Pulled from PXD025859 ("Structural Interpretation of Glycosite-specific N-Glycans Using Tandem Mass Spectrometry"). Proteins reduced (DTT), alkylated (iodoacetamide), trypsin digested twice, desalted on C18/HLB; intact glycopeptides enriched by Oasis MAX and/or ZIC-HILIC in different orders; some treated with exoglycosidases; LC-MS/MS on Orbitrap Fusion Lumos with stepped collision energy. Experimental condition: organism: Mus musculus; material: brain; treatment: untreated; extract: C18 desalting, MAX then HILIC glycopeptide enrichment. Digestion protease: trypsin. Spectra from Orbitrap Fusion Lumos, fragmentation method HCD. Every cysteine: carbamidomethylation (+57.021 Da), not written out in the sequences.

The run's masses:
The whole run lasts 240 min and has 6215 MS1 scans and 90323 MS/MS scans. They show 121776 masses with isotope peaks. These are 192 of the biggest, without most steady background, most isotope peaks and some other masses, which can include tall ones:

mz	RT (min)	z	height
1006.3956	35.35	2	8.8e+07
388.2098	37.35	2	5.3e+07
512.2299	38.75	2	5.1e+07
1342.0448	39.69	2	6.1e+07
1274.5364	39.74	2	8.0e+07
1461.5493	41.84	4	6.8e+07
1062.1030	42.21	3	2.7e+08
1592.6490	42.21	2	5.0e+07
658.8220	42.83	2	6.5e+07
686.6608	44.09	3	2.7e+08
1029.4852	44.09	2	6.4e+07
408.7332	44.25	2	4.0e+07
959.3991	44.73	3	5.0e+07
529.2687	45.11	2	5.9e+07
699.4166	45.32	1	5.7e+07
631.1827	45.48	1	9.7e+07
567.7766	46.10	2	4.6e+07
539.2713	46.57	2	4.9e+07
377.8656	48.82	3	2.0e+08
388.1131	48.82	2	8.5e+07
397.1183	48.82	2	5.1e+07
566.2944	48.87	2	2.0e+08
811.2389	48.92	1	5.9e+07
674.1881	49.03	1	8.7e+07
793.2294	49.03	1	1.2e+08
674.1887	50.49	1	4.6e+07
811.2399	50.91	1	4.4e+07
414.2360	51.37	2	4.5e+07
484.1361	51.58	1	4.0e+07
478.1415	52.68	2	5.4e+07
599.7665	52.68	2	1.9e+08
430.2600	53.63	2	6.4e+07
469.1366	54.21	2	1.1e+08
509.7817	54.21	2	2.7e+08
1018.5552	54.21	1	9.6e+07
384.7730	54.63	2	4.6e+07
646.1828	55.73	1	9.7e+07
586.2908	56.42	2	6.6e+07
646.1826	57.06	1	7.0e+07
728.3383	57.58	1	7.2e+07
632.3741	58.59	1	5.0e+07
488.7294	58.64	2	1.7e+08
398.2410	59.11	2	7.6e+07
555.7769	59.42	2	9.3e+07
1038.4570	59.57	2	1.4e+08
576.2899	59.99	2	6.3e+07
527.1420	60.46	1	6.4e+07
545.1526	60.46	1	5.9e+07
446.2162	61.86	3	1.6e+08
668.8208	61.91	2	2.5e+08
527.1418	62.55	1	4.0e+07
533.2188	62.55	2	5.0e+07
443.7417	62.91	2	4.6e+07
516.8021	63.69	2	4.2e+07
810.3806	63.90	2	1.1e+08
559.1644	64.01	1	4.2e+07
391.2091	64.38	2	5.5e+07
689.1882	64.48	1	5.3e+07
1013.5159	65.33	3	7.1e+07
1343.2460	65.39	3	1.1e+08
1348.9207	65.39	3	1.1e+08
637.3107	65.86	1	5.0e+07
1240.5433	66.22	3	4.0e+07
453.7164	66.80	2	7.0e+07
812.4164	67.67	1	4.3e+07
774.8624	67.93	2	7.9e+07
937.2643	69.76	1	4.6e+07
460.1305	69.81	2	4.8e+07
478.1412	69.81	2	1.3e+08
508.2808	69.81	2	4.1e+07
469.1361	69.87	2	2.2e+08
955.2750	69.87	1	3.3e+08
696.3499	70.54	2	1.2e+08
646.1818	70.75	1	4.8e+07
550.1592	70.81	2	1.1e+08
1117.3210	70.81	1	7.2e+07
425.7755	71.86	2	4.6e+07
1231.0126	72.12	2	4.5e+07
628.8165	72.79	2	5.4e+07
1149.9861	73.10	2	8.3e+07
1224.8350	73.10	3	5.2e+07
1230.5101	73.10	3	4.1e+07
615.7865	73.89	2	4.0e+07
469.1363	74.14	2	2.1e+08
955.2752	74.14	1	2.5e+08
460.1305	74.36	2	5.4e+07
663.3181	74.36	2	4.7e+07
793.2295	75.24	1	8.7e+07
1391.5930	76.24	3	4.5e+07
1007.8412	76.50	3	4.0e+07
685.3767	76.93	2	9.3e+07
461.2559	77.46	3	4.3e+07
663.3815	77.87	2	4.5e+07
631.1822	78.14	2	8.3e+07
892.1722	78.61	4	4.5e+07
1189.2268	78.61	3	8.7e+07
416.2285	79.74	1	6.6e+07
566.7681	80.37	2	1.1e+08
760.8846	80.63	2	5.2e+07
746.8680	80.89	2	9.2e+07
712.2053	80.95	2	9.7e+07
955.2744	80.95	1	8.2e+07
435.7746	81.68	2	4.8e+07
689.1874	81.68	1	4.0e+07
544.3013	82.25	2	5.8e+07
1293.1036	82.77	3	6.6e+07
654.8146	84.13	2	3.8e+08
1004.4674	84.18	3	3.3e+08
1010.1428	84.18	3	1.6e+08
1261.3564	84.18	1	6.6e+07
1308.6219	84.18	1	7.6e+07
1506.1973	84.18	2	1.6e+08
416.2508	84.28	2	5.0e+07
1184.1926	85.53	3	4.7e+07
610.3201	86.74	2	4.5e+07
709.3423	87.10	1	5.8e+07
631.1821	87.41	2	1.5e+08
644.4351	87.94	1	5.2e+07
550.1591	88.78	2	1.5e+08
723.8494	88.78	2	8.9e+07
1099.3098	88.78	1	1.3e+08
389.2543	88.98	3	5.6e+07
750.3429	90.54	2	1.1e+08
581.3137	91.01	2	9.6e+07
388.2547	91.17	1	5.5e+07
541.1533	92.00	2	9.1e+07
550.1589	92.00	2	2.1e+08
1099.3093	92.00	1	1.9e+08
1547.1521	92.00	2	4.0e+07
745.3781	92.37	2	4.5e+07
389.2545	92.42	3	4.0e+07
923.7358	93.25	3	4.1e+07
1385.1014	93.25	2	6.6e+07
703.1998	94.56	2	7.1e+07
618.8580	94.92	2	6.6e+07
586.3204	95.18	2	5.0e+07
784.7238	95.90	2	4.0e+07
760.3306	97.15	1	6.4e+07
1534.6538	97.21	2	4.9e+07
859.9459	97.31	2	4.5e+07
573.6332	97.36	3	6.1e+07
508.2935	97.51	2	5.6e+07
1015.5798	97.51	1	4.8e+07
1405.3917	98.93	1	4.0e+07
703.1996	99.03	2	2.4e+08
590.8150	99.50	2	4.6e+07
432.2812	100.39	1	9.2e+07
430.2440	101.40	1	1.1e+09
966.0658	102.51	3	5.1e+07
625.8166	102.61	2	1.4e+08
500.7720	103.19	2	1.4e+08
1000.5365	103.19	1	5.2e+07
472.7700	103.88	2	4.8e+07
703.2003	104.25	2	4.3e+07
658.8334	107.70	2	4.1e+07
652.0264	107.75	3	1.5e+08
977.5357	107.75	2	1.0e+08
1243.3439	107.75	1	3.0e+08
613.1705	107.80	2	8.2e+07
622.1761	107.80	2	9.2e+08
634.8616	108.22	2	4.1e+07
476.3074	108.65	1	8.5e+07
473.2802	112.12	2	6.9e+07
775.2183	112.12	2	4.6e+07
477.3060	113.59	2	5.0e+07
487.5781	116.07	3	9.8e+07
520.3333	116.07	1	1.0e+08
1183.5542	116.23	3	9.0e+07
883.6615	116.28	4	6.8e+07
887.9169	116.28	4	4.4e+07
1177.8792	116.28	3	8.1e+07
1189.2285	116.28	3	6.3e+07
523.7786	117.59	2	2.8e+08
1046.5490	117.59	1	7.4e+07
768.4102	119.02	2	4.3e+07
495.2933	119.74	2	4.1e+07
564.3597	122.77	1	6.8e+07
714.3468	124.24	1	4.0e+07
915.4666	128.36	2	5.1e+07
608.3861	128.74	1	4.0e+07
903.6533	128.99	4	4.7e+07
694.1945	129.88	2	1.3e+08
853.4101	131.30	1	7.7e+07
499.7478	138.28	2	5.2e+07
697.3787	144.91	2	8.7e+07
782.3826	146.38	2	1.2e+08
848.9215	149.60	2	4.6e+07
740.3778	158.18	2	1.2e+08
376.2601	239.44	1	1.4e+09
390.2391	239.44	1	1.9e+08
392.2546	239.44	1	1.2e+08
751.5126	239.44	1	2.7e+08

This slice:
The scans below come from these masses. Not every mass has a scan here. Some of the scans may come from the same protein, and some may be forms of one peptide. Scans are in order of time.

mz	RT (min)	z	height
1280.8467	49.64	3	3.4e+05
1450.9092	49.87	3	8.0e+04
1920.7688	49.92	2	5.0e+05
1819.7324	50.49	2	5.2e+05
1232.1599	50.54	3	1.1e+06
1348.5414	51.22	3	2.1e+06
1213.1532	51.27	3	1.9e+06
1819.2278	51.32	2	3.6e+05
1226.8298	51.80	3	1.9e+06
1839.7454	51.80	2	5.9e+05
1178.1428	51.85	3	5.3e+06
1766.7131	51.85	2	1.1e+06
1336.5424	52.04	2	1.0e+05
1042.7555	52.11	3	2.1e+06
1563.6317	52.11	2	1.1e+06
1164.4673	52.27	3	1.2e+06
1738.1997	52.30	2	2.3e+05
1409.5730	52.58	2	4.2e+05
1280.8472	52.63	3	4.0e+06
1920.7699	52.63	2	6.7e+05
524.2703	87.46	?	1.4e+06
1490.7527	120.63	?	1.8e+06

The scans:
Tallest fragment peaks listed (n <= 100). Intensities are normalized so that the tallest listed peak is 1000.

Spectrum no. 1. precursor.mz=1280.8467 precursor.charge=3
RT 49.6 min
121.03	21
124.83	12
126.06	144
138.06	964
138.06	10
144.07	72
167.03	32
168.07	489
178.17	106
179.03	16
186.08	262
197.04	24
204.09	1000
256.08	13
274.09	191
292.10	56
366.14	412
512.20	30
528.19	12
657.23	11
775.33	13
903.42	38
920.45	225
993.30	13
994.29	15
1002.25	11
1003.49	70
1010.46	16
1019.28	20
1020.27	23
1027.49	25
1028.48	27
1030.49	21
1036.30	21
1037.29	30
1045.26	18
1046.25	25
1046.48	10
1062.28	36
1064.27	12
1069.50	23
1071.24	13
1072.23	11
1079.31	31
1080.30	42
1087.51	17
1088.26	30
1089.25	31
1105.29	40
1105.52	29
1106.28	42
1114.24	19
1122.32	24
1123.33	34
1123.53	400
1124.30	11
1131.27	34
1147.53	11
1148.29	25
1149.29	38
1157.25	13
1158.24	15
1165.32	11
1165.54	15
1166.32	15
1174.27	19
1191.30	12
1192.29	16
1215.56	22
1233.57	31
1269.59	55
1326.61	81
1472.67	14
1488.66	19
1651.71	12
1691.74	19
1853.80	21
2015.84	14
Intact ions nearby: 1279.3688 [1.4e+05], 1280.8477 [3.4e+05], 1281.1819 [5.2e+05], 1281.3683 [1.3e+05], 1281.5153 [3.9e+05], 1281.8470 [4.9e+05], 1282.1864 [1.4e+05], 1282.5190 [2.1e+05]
Annotated peaks: none
Proposed peptide: unidentified

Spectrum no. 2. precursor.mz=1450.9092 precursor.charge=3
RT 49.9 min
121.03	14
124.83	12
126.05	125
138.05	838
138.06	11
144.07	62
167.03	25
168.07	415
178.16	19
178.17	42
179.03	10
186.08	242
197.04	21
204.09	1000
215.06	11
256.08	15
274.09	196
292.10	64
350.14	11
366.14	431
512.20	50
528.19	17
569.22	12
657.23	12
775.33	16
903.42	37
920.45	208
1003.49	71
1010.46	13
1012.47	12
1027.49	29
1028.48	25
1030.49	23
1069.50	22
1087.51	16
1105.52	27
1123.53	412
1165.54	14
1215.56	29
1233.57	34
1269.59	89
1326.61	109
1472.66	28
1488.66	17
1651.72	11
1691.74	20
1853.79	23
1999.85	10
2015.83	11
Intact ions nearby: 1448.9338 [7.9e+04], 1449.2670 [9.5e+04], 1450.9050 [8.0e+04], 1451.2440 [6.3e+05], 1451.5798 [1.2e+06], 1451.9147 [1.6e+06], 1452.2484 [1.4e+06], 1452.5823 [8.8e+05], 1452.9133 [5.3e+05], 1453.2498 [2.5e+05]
Annotated peaks: none
Proposed peptide: unassigned

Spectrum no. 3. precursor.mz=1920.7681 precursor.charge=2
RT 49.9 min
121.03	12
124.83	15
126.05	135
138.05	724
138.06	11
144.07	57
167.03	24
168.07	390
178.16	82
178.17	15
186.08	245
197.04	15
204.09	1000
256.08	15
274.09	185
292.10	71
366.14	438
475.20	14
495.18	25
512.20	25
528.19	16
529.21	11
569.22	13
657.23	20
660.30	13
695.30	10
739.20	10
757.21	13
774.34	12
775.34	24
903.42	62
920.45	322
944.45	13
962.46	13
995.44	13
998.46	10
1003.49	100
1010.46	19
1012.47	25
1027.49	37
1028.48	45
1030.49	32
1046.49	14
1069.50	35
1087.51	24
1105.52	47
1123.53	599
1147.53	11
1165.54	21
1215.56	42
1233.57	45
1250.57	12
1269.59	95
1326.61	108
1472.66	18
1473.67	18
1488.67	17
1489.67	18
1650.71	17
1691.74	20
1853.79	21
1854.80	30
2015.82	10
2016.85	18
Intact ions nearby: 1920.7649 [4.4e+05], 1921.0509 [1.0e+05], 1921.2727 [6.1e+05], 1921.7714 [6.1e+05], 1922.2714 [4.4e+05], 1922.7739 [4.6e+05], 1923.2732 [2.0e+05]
Annotated peaks: 660.30 b6, 774.34 b7 +N, 475.20 y4-NH3, 138.05 ox HexNAc fragment, 144.07 ox HexNAc fragment, 168.07 ox HexNAc-2H2O, 186.08 ox HexNAc-H2O, 204.09 ox HexNAc, 274.09 ox NeuAc-H2O, 292.10 ox NeuAc, 366.14 ox HexHexNAc, 512.20 ox HexHexNAcFuc, 528.19 ox Hex2HexNAc, 657.23 ox HexHexNAcNeuAc, 920.45 Y0, 1123.53 Y1, 1269.59 Y1+Fuc, 1326.61 Y2, 1472.66 Y2+Fuc, 1488.67 Y3, 1650.71 Y4, 1473.67 Y2+Fuc isotope, 1489.67 Y3 isotope
Proposed peptide: LSVECANK with an N-glycan of about 2920 Da, composition not settled (probable, 90%)
Protein: Synaptophysin (Syp, Q62277)

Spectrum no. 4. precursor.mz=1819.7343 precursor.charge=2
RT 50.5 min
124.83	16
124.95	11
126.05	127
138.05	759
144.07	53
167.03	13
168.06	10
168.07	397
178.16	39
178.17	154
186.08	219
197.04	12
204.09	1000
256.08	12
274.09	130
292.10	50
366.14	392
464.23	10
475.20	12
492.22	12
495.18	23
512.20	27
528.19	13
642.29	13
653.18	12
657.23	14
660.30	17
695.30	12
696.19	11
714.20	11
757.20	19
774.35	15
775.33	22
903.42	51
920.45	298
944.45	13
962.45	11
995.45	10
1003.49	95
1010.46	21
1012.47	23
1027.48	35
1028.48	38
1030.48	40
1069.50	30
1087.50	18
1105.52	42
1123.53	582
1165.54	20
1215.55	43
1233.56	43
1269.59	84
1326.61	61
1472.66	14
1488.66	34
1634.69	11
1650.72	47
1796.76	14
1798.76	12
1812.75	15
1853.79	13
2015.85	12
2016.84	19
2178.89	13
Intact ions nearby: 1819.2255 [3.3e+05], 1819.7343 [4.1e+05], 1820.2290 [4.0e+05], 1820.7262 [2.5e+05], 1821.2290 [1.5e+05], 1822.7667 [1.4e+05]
Annotated peaks: 492.22 y4, 660.30 b6, 774.35 b7 +N, 475.20 y4-NH3, 642.29 b6-H2O, 138.05 ox HexNAc fragment, 144.07 ox HexNAc fragment, 168.07 ox HexNAc-2H2O, 186.08 ox HexNAc-H2O, 204.09 ox HexNAc, 274.09 ox NeuAc-H2O, 292.10 ox NeuAc, 366.14 ox HexHexNAc, 512.20 ox HexHexNAcFuc, 528.19 ox Hex2HexNAc, 657.23 ox HexHexNAcNeuAc, 920.45 Y0, 1123.53 Y1, 1269.59 Y1+Fuc, 1326.61 Y2, 1472.66 Y2+Fuc, 1488.66 Y3, 1650.72 Y4, 1812.75 Y5
Proposed peptide: LSVECANK, glycosylated (about 2717 Da of glycan, composition uncertain), taking the precursor as the M+1 isotope peak (probable, 90%)
Protein: Synaptophysin (Syp, Q62277)

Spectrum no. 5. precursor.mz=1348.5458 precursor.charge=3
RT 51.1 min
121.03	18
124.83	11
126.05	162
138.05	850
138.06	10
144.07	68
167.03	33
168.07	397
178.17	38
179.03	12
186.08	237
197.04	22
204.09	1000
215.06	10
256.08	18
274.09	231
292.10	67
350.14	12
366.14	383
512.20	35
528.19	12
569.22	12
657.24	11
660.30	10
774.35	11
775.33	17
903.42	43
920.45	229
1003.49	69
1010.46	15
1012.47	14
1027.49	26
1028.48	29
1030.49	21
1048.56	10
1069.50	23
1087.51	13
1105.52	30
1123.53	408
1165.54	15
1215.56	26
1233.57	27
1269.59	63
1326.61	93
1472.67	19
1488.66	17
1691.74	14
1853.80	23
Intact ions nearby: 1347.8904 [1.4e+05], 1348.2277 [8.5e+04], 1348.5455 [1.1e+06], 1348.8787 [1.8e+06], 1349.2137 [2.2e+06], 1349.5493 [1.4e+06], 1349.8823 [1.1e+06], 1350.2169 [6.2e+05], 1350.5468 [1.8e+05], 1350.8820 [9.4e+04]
Annotated peaks: 660.30 b6, 774.35 b7 +N, 138.05 ox HexNAc fragment, 144.07 ox HexNAc fragment, 168.07 ox HexNAc-2H2O, 186.08 ox HexNAc-H2O, 204.09 ox HexNAc, 274.09 ox NeuAc-H2O, 292.10 ox NeuAc, 366.14 ox HexHexNAc, 512.20 ox HexHexNAcFuc, 528.19 ox Hex2HexNAc, 657.24 ox HexHexNAcNeuAc, 920.45 Y0, 1123.53 Y1, 1269.59 Y1+Fuc, 1326.61 Y2, 1472.67 Y2+Fuc, 1488.66 Y3
Proposed peptide: LSVECANK, glycosylated (about 3123 Da of glycan, composition uncertain) (probable, 90%)
Protein: Synaptophysin (Syp, Q62277)

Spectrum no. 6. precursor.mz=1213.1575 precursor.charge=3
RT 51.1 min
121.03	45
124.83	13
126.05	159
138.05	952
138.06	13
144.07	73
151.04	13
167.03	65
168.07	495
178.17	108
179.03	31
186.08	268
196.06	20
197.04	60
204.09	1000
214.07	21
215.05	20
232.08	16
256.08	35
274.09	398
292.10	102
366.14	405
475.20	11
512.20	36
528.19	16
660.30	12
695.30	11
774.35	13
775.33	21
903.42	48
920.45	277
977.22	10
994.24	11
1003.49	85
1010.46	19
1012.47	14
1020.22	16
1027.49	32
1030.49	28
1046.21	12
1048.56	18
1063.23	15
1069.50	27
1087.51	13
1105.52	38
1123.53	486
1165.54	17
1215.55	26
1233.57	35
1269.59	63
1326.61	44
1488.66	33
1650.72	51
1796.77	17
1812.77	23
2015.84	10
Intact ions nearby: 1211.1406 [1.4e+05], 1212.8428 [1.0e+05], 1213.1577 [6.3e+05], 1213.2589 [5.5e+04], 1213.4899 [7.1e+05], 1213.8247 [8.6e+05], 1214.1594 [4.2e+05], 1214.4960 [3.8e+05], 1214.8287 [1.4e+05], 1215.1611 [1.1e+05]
Annotated peaks: 660.30 b6, 774.35 b7 +N, 475.20 y4-NH3, 138.05 ox HexNAc fragment, 144.07 ox HexNAc fragment, 168.07 ox HexNAc-2H2O, 186.08 ox HexNAc-H2O, 204.09 ox HexNAc, 274.09 ox NeuAc-H2O, 292.10 ox NeuAc, 366.14 ox HexHexNAc, 512.20 ox HexHexNAcFuc, 528.19 ox Hex2HexNAc, 920.45 Y0, 1123.53 Y1, 1269.59 Y1+Fuc, 1326.61 Y2, 1488.66 Y3, 1650.72 Y4, 1812.77 Y5
Proposed peptide: LSVECANK, glycosylated (about 2717 Da of glycan, composition uncertain) (probable, 90%)
Protein: Synaptophysin (Syp, Q62277)

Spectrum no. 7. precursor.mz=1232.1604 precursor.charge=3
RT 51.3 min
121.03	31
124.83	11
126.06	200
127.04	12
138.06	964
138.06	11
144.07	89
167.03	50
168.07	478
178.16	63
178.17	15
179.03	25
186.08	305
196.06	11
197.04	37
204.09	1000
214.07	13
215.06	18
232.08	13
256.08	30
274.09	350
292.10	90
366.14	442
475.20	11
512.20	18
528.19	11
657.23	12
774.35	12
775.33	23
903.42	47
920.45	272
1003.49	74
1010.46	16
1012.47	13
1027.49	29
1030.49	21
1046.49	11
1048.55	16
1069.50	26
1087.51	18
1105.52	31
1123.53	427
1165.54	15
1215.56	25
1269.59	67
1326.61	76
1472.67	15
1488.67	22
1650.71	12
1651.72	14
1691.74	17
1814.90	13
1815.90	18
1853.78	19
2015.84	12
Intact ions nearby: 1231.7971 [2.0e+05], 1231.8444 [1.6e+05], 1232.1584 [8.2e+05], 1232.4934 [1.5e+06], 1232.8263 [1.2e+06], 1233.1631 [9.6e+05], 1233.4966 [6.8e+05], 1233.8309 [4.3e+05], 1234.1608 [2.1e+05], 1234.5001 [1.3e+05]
Annotated peaks: none
Proposed peptide: not identified

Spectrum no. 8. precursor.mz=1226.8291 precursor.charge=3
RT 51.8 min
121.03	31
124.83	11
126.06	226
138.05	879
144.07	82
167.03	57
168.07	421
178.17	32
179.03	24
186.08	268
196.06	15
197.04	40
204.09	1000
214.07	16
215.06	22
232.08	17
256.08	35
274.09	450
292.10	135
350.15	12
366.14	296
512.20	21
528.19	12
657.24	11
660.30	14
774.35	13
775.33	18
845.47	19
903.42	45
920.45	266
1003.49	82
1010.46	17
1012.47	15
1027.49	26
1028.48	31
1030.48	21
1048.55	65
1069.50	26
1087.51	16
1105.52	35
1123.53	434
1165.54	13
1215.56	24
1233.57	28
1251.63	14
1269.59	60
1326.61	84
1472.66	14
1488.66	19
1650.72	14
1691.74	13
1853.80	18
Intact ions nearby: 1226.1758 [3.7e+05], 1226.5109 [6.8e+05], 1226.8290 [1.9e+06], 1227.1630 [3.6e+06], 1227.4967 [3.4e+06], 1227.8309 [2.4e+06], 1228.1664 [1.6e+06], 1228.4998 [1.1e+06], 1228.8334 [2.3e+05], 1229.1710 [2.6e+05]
Annotated peaks: 660.30 b6, 774.35 b7 +N, 138.05 ox HexNAc fragment, 144.07 ox HexNAc fragment, 168.07 ox HexNAc-2H2O, 186.08 ox HexNAc-H2O, 204.09 ox HexNAc, 274.09 ox NeuAc-H2O, 292.10 ox NeuAc, 366.14 ox HexHexNAc, 512.20 ox HexHexNAcFuc, 528.19 ox Hex2HexNAc, 657.24 ox HexHexNAcNeuAc, 920.45 Y0, 1123.53 Y1, 1269.59 Y1+Fuc, 1326.61 Y2, 1472.66 Y2+Fuc, 1488.66 Y3, 1650.72 Y4
Proposed peptide: LSVECANK plus an N-glycan near 2758 Da; its composition is open (probable, 90%)
Protein: Synaptophysin (Syp, Q62277)

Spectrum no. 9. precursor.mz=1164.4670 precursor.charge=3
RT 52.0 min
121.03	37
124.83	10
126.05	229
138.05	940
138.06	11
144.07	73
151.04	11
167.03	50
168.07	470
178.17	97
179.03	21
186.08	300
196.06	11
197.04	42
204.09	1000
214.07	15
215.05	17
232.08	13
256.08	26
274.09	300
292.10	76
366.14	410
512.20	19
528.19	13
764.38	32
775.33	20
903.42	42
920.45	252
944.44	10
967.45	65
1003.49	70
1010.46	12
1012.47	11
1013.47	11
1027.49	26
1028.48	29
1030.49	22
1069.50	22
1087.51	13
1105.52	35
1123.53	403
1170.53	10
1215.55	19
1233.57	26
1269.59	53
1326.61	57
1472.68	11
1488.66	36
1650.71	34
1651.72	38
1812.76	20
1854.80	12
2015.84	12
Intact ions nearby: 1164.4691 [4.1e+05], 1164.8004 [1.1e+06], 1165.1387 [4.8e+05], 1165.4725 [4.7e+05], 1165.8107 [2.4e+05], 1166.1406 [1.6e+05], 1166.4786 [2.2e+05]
Annotated peaks: none
Proposed peptide: no confident match

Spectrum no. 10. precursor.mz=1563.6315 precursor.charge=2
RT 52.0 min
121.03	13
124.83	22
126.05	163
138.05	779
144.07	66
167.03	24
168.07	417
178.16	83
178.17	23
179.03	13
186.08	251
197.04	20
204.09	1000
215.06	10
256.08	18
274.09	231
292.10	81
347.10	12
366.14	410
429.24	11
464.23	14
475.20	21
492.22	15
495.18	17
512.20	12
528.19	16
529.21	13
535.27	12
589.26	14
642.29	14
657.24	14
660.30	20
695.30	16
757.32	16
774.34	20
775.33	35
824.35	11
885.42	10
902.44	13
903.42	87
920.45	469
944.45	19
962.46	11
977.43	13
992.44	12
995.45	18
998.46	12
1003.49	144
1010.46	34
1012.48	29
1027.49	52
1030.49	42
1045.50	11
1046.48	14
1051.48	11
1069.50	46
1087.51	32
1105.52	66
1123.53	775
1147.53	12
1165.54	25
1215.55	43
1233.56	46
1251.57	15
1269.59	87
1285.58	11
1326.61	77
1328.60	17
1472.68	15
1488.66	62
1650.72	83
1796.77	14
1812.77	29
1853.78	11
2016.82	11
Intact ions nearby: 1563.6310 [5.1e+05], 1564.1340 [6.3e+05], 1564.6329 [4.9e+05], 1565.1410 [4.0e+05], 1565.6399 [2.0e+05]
Annotated peaks: 492.22 y4, 429.24 b4, 589.26 b5 +C, 660.30 b6 +A, 774.34 b7 +N, 475.20 y4-NH3, 642.29 b6-H2O, 757.32 b7-NH3, 138.05 ox HexNAc fragment, 144.07 ox HexNAc fragment, 168.07 ox HexNAc-2H2O, 186.08 ox HexNAc-H2O, 204.09 ox HexNAc, 274.09 ox NeuAc-H2O, 292.10 ox NeuAc, 366.14 ox HexHexNAc, 512.20 ox HexHexNAcFuc, 528.19 ox Hex2HexNAc, 657.24 ox HexHexNAcNeuAc, 920.45 Y0, 1123.53 Y1, 1269.59 Y1+Fuc, 1326.61 Y2, 1472.68 Y2+Fuc, 1488.66 Y3, 1650.72 Y4, 1812.77 Y5
Proposed peptide: LSVECANK with an N-glycan of about 2206 Da, composition not settled (probable, 90%)
Protein: Synaptophysin (Syp, Q62277)

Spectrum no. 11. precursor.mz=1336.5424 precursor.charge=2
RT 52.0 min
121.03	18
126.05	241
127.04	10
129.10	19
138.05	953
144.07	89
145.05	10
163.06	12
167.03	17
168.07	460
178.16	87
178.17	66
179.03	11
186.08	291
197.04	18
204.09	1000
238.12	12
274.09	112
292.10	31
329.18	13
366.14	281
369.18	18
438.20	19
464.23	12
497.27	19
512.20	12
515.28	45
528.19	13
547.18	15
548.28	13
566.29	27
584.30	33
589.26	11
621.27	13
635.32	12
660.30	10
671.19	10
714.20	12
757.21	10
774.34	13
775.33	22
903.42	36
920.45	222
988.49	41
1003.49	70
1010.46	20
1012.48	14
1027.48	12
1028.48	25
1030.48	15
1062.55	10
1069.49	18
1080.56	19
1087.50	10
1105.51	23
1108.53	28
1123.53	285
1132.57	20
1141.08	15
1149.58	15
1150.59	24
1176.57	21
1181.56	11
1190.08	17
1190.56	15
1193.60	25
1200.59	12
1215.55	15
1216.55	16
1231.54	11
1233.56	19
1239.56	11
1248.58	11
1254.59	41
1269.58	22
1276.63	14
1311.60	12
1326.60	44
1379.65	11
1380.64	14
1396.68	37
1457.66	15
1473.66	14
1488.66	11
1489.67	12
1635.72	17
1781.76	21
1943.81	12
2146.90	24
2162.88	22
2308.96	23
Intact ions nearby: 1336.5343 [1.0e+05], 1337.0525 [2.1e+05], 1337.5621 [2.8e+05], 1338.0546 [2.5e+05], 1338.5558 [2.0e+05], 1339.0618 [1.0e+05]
Annotated peaks: 621.27 y5, 589.26 b5, 660.30 b6 +A, 774.34 b7 +N, 129.10 y1-H2O, 138.05 ox HexNAc fragment, 144.07 ox HexNAc fragment, 168.07 ox HexNAc-2H2O, 186.08 ox HexNAc-H2O, 204.09 ox HexNAc, 274.09 ox NeuAc-H2O, 292.10 ox NeuAc, 366.14 ox HexHexNAc, 528.19 ox Hex2HexNAc, 920.45 Y0, 1123.53 Y1, 1326.60 Y2, 1488.66 Y3, 1489.67 Y3 isotope
Proposed peptide: LSVECANK, glycosylated (about 1752 Da of glycan, composition uncertain) (probable, 90%)
Protein: Synaptophysin (Syp, Q62277)

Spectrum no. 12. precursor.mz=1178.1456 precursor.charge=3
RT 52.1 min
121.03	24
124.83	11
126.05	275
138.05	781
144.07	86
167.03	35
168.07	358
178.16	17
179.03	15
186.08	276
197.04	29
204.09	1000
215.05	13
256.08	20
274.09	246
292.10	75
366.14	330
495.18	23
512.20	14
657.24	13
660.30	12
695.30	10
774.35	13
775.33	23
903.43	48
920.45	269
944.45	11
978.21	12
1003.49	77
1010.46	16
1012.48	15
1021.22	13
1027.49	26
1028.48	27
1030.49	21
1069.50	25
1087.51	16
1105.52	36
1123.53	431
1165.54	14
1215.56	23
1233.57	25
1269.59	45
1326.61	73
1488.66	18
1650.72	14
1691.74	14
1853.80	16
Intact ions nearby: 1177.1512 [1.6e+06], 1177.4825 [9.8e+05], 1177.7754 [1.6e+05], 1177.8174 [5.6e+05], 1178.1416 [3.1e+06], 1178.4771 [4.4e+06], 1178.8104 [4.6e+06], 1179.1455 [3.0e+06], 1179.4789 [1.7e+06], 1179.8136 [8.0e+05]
Annotated peaks: 660.30 b6, 774.35 b7 +N, 138.05 ox HexNAc fragment, 144.07 ox HexNAc fragment, 168.07 ox HexNAc-2H2O, 186.08 ox HexNAc-H2O, 204.09 ox HexNAc, 274.09 ox NeuAc-H2O, 292.10 ox NeuAc, 366.14 ox HexHexNAc, 512.20 ox HexHexNAcFuc, 657.24 ox HexHexNAcNeuAc, 920.45 Y0, 1123.53 Y1, 1269.59 Y1+Fuc, 1326.61 Y2, 1488.66 Y3, 1650.72 Y4
Proposed peptide: LSVECANK, glycosylated (about 2612 Da of glycan, composition uncertain) (probable, 90%)
Protein: Synaptophysin (Syp, Q62277)

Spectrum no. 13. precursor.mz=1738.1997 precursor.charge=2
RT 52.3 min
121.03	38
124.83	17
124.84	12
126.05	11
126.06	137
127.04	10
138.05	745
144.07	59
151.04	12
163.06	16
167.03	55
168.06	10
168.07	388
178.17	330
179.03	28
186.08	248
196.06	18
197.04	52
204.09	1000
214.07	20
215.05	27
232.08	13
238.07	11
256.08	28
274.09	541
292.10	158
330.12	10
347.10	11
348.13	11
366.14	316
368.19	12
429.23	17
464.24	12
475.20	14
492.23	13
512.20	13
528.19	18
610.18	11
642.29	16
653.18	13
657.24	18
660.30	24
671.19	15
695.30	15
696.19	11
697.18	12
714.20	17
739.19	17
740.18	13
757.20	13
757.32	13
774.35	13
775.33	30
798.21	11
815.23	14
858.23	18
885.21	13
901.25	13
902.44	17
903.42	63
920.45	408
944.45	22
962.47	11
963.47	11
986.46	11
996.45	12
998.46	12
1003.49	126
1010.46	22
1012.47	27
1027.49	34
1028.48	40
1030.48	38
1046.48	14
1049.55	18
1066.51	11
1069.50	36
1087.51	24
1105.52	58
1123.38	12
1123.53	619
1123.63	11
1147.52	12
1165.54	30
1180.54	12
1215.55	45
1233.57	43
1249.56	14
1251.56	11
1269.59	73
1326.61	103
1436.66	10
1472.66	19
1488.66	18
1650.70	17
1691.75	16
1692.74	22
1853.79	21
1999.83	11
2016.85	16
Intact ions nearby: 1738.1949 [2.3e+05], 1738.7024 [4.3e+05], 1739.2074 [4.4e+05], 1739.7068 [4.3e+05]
Annotated peaks: 492.23 y4, 429.23 b4, 660.30 b6 +CA, 774.35 b7 +N, 475.20 y4-NH3, 642.29 b6-H2O, 757.32 b7-NH3, 138.05 ox HexNAc fragment, 144.07 ox HexNAc fragment, 168.07 ox HexNAc-2H2O, 186.08 ox HexNAc-H2O, 204.09 ox HexNAc, 274.09 ox NeuAc-H2O, 292.10 ox NeuAc, 366.14 ox HexHexNAc, 512.20 ox HexHexNAcFuc, 528.19 ox Hex2HexNAc, 657.24 ox HexHexNAcNeuAc, 920.45 Y0, 1123.53 Y1, 1269.59 Y1+Fuc, 1326.61 Y2, 1472.66 Y2+Fuc, 1488.66 Y3, 1650.70 Y4
Proposed peptide: LSVECANK carrying about 2555 Da of N-glycan of unsettled composition (probable, 90%)
Protein: Synaptophysin (Syp, Q62277)

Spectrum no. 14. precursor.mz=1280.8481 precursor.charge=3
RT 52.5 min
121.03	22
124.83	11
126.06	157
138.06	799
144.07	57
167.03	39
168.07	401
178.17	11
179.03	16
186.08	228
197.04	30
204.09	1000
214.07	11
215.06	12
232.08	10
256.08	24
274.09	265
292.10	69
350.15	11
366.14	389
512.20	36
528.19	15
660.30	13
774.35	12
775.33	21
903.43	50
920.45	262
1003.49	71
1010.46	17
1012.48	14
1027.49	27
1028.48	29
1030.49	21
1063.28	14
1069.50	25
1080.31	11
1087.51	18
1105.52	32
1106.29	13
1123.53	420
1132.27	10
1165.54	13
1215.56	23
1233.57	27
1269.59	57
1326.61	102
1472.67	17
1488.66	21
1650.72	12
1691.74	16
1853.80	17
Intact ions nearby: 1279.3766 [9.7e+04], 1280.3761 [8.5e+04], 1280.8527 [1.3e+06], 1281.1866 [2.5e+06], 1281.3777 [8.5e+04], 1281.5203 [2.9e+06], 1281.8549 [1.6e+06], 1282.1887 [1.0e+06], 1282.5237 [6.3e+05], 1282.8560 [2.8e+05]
Annotated peaks: 660.30 b6, 774.35 b7 +N, 138.06 ox HexNAc fragment, 144.07 ox HexNAc fragment, 168.07 ox HexNAc-2H2O, 186.08 ox HexNAc-H2O, 204.09 ox HexNAc, 274.09 ox NeuAc-H2O, 292.10 ox NeuAc, 366.14 ox HexHexNAc, 512.20 ox HexHexNAcFuc, 528.19 ox Hex2HexNAc, 920.45 Y0, 1123.53 Y1, 1269.59 Y1+Fuc, 1326.61 Y2, 1472.67 Y2+Fuc, 1488.66 Y3, 1650.72 Y4
Proposed peptide: LSVECANK with an N-glycan of about 2920 Da, composition not settled (probable, 90%)
Protein: Synaptophysin (Syp, Q62277)

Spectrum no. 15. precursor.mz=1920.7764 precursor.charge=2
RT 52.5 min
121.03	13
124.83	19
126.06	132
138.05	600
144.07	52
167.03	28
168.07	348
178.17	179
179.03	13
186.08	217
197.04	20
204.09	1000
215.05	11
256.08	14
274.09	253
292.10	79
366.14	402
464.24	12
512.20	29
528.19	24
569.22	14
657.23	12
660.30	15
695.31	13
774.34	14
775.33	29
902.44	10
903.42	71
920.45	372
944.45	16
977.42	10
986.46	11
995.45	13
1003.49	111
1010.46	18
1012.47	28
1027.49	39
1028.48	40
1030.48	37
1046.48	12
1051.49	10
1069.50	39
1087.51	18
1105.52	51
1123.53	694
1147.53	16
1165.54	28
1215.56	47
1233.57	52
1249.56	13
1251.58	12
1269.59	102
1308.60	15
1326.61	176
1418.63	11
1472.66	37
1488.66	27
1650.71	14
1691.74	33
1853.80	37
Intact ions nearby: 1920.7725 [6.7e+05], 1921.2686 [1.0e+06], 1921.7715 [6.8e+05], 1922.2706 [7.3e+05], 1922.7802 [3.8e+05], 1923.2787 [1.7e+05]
Annotated peaks: 660.30 b6, 774.34 b7 +N, 138.05 ox HexNAc fragment, 144.07 ox HexNAc fragment, 168.07 ox HexNAc-2H2O, 186.08 ox HexNAc-H2O, 204.09 ox HexNAc, 274.09 ox NeuAc-H2O, 292.10 ox NeuAc, 366.14 ox HexHexNAc, 512.20 ox HexHexNAcFuc, 528.19 ox Hex2HexNAc, 657.23 ox HexHexNAcNeuAc, 920.45 Y0, 1123.53 Y1, 1269.59 Y1+Fuc, 1326.61 Y2, 1472.66 Y2+Fuc, 1488.66 Y3, 1650.71 Y4
Proposed peptide: LSVECANK carrying about 2920 Da of N-glycan of unsettled composition (probable, 90%)
Protein: Synaptophysin (Syp, Q62277)

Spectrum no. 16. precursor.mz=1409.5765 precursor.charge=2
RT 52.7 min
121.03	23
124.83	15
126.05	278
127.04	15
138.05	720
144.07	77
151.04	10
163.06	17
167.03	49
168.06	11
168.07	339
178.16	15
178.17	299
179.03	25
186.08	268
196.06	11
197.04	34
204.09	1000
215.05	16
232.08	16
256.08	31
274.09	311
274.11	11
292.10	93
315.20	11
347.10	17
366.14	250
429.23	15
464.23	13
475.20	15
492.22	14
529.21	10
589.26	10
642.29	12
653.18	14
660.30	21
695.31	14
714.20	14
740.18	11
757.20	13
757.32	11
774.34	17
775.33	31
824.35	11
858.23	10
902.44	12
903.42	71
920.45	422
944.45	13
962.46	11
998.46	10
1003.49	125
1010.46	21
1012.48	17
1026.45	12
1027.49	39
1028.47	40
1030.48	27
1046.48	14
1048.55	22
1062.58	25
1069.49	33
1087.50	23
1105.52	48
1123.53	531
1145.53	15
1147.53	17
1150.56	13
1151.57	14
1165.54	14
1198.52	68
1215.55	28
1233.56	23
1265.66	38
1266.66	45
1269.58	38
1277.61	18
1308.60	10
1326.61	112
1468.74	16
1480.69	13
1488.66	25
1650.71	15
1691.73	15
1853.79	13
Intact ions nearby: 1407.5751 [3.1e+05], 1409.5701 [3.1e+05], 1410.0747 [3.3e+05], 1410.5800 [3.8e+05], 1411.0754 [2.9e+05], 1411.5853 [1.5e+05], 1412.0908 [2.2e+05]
Annotated peaks: 492.22 y4, 429.23 b4, 589.26 b5 +C, 660.30 b6 +A, 774.34 b7 +N, 475.20 y4-NH3, 642.29 b6-H2O, 757.32 b7-NH3, 138.05 ox HexNAc fragment, 144.07 ox HexNAc fragment, 168.07 ox HexNAc-2H2O, 186.08 ox HexNAc-H2O, 204.09 ox HexNAc, 274.09 ox NeuAc-H2O, 292.10 ox NeuAc, 366.14 ox HexHexNAc, 920.45 Y0, 1123.53 Y1, 1269.58 Y1+Fuc, 1326.61 Y2, 1488.66 Y3, 1650.71 Y4
Proposed peptide: LSVECAN(HexNAc4Hex4Fuc1NeuAc1)K (probable, 90%)
Protein: Synaptophysin (Syp, Q62277)

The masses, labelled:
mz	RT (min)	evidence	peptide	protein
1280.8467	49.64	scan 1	unassigned	-
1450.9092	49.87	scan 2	unassigned	-
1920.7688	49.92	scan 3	LSVECANK carrying about 2920 Da of N-glycan of unsettled composition	Syp
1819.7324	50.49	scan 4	LSVECANK carrying about 2717 Da of N-glycan of unsettled composition, taking the precursor as the M+1 isotope peak	Syp
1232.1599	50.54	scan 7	unassigned	-
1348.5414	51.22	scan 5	LSVECANK with an N-glycan of about 3123 Da, composition not settled	Syp
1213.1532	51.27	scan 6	LSVECANK with an N-glycan of about 2717 Da, composition not settled	Syp
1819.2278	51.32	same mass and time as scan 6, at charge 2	LSVECANK, glycosylated (about 2717 Da of glycan, composition uncertain)	Syp
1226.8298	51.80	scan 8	LSVECANK plus an N-glycan near 2758 Da; its composition is open	Syp
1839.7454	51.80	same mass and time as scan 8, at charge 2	LSVECANK carrying about 2758 Da of N-glycan of unsettled composition	Syp
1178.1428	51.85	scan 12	LSVECANK, glycosylated (about 2612 Da of glycan, composition uncertain)	Syp
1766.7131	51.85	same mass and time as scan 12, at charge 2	LSVECANK carrying about 2612 Da of N-glycan of unsettled composition	Syp
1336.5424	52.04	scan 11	LSVECANK plus an N-glycan near 1752 Da; its composition is open	Syp
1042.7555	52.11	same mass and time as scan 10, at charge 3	LSVECANK carrying about 2206 Da of N-glycan of unsettled composition	Syp
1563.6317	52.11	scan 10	LSVECANK plus an N-glycan near 2206 Da; its composition is open	Syp
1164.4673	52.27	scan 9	unassigned	-
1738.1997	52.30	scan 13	LSVECANK with an N-glycan of about 2555 Da, composition not settled	Syp
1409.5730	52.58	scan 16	LSVECAN(HexNAc4Hex4Fuc1NeuAc1)K	Syp
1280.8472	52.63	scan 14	LSVECANK with an N-glycan of about 2920 Da, composition not settled	Syp
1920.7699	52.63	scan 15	LSVECANK carrying about 2920 Da of N-glycan of unsettled composition	Syp
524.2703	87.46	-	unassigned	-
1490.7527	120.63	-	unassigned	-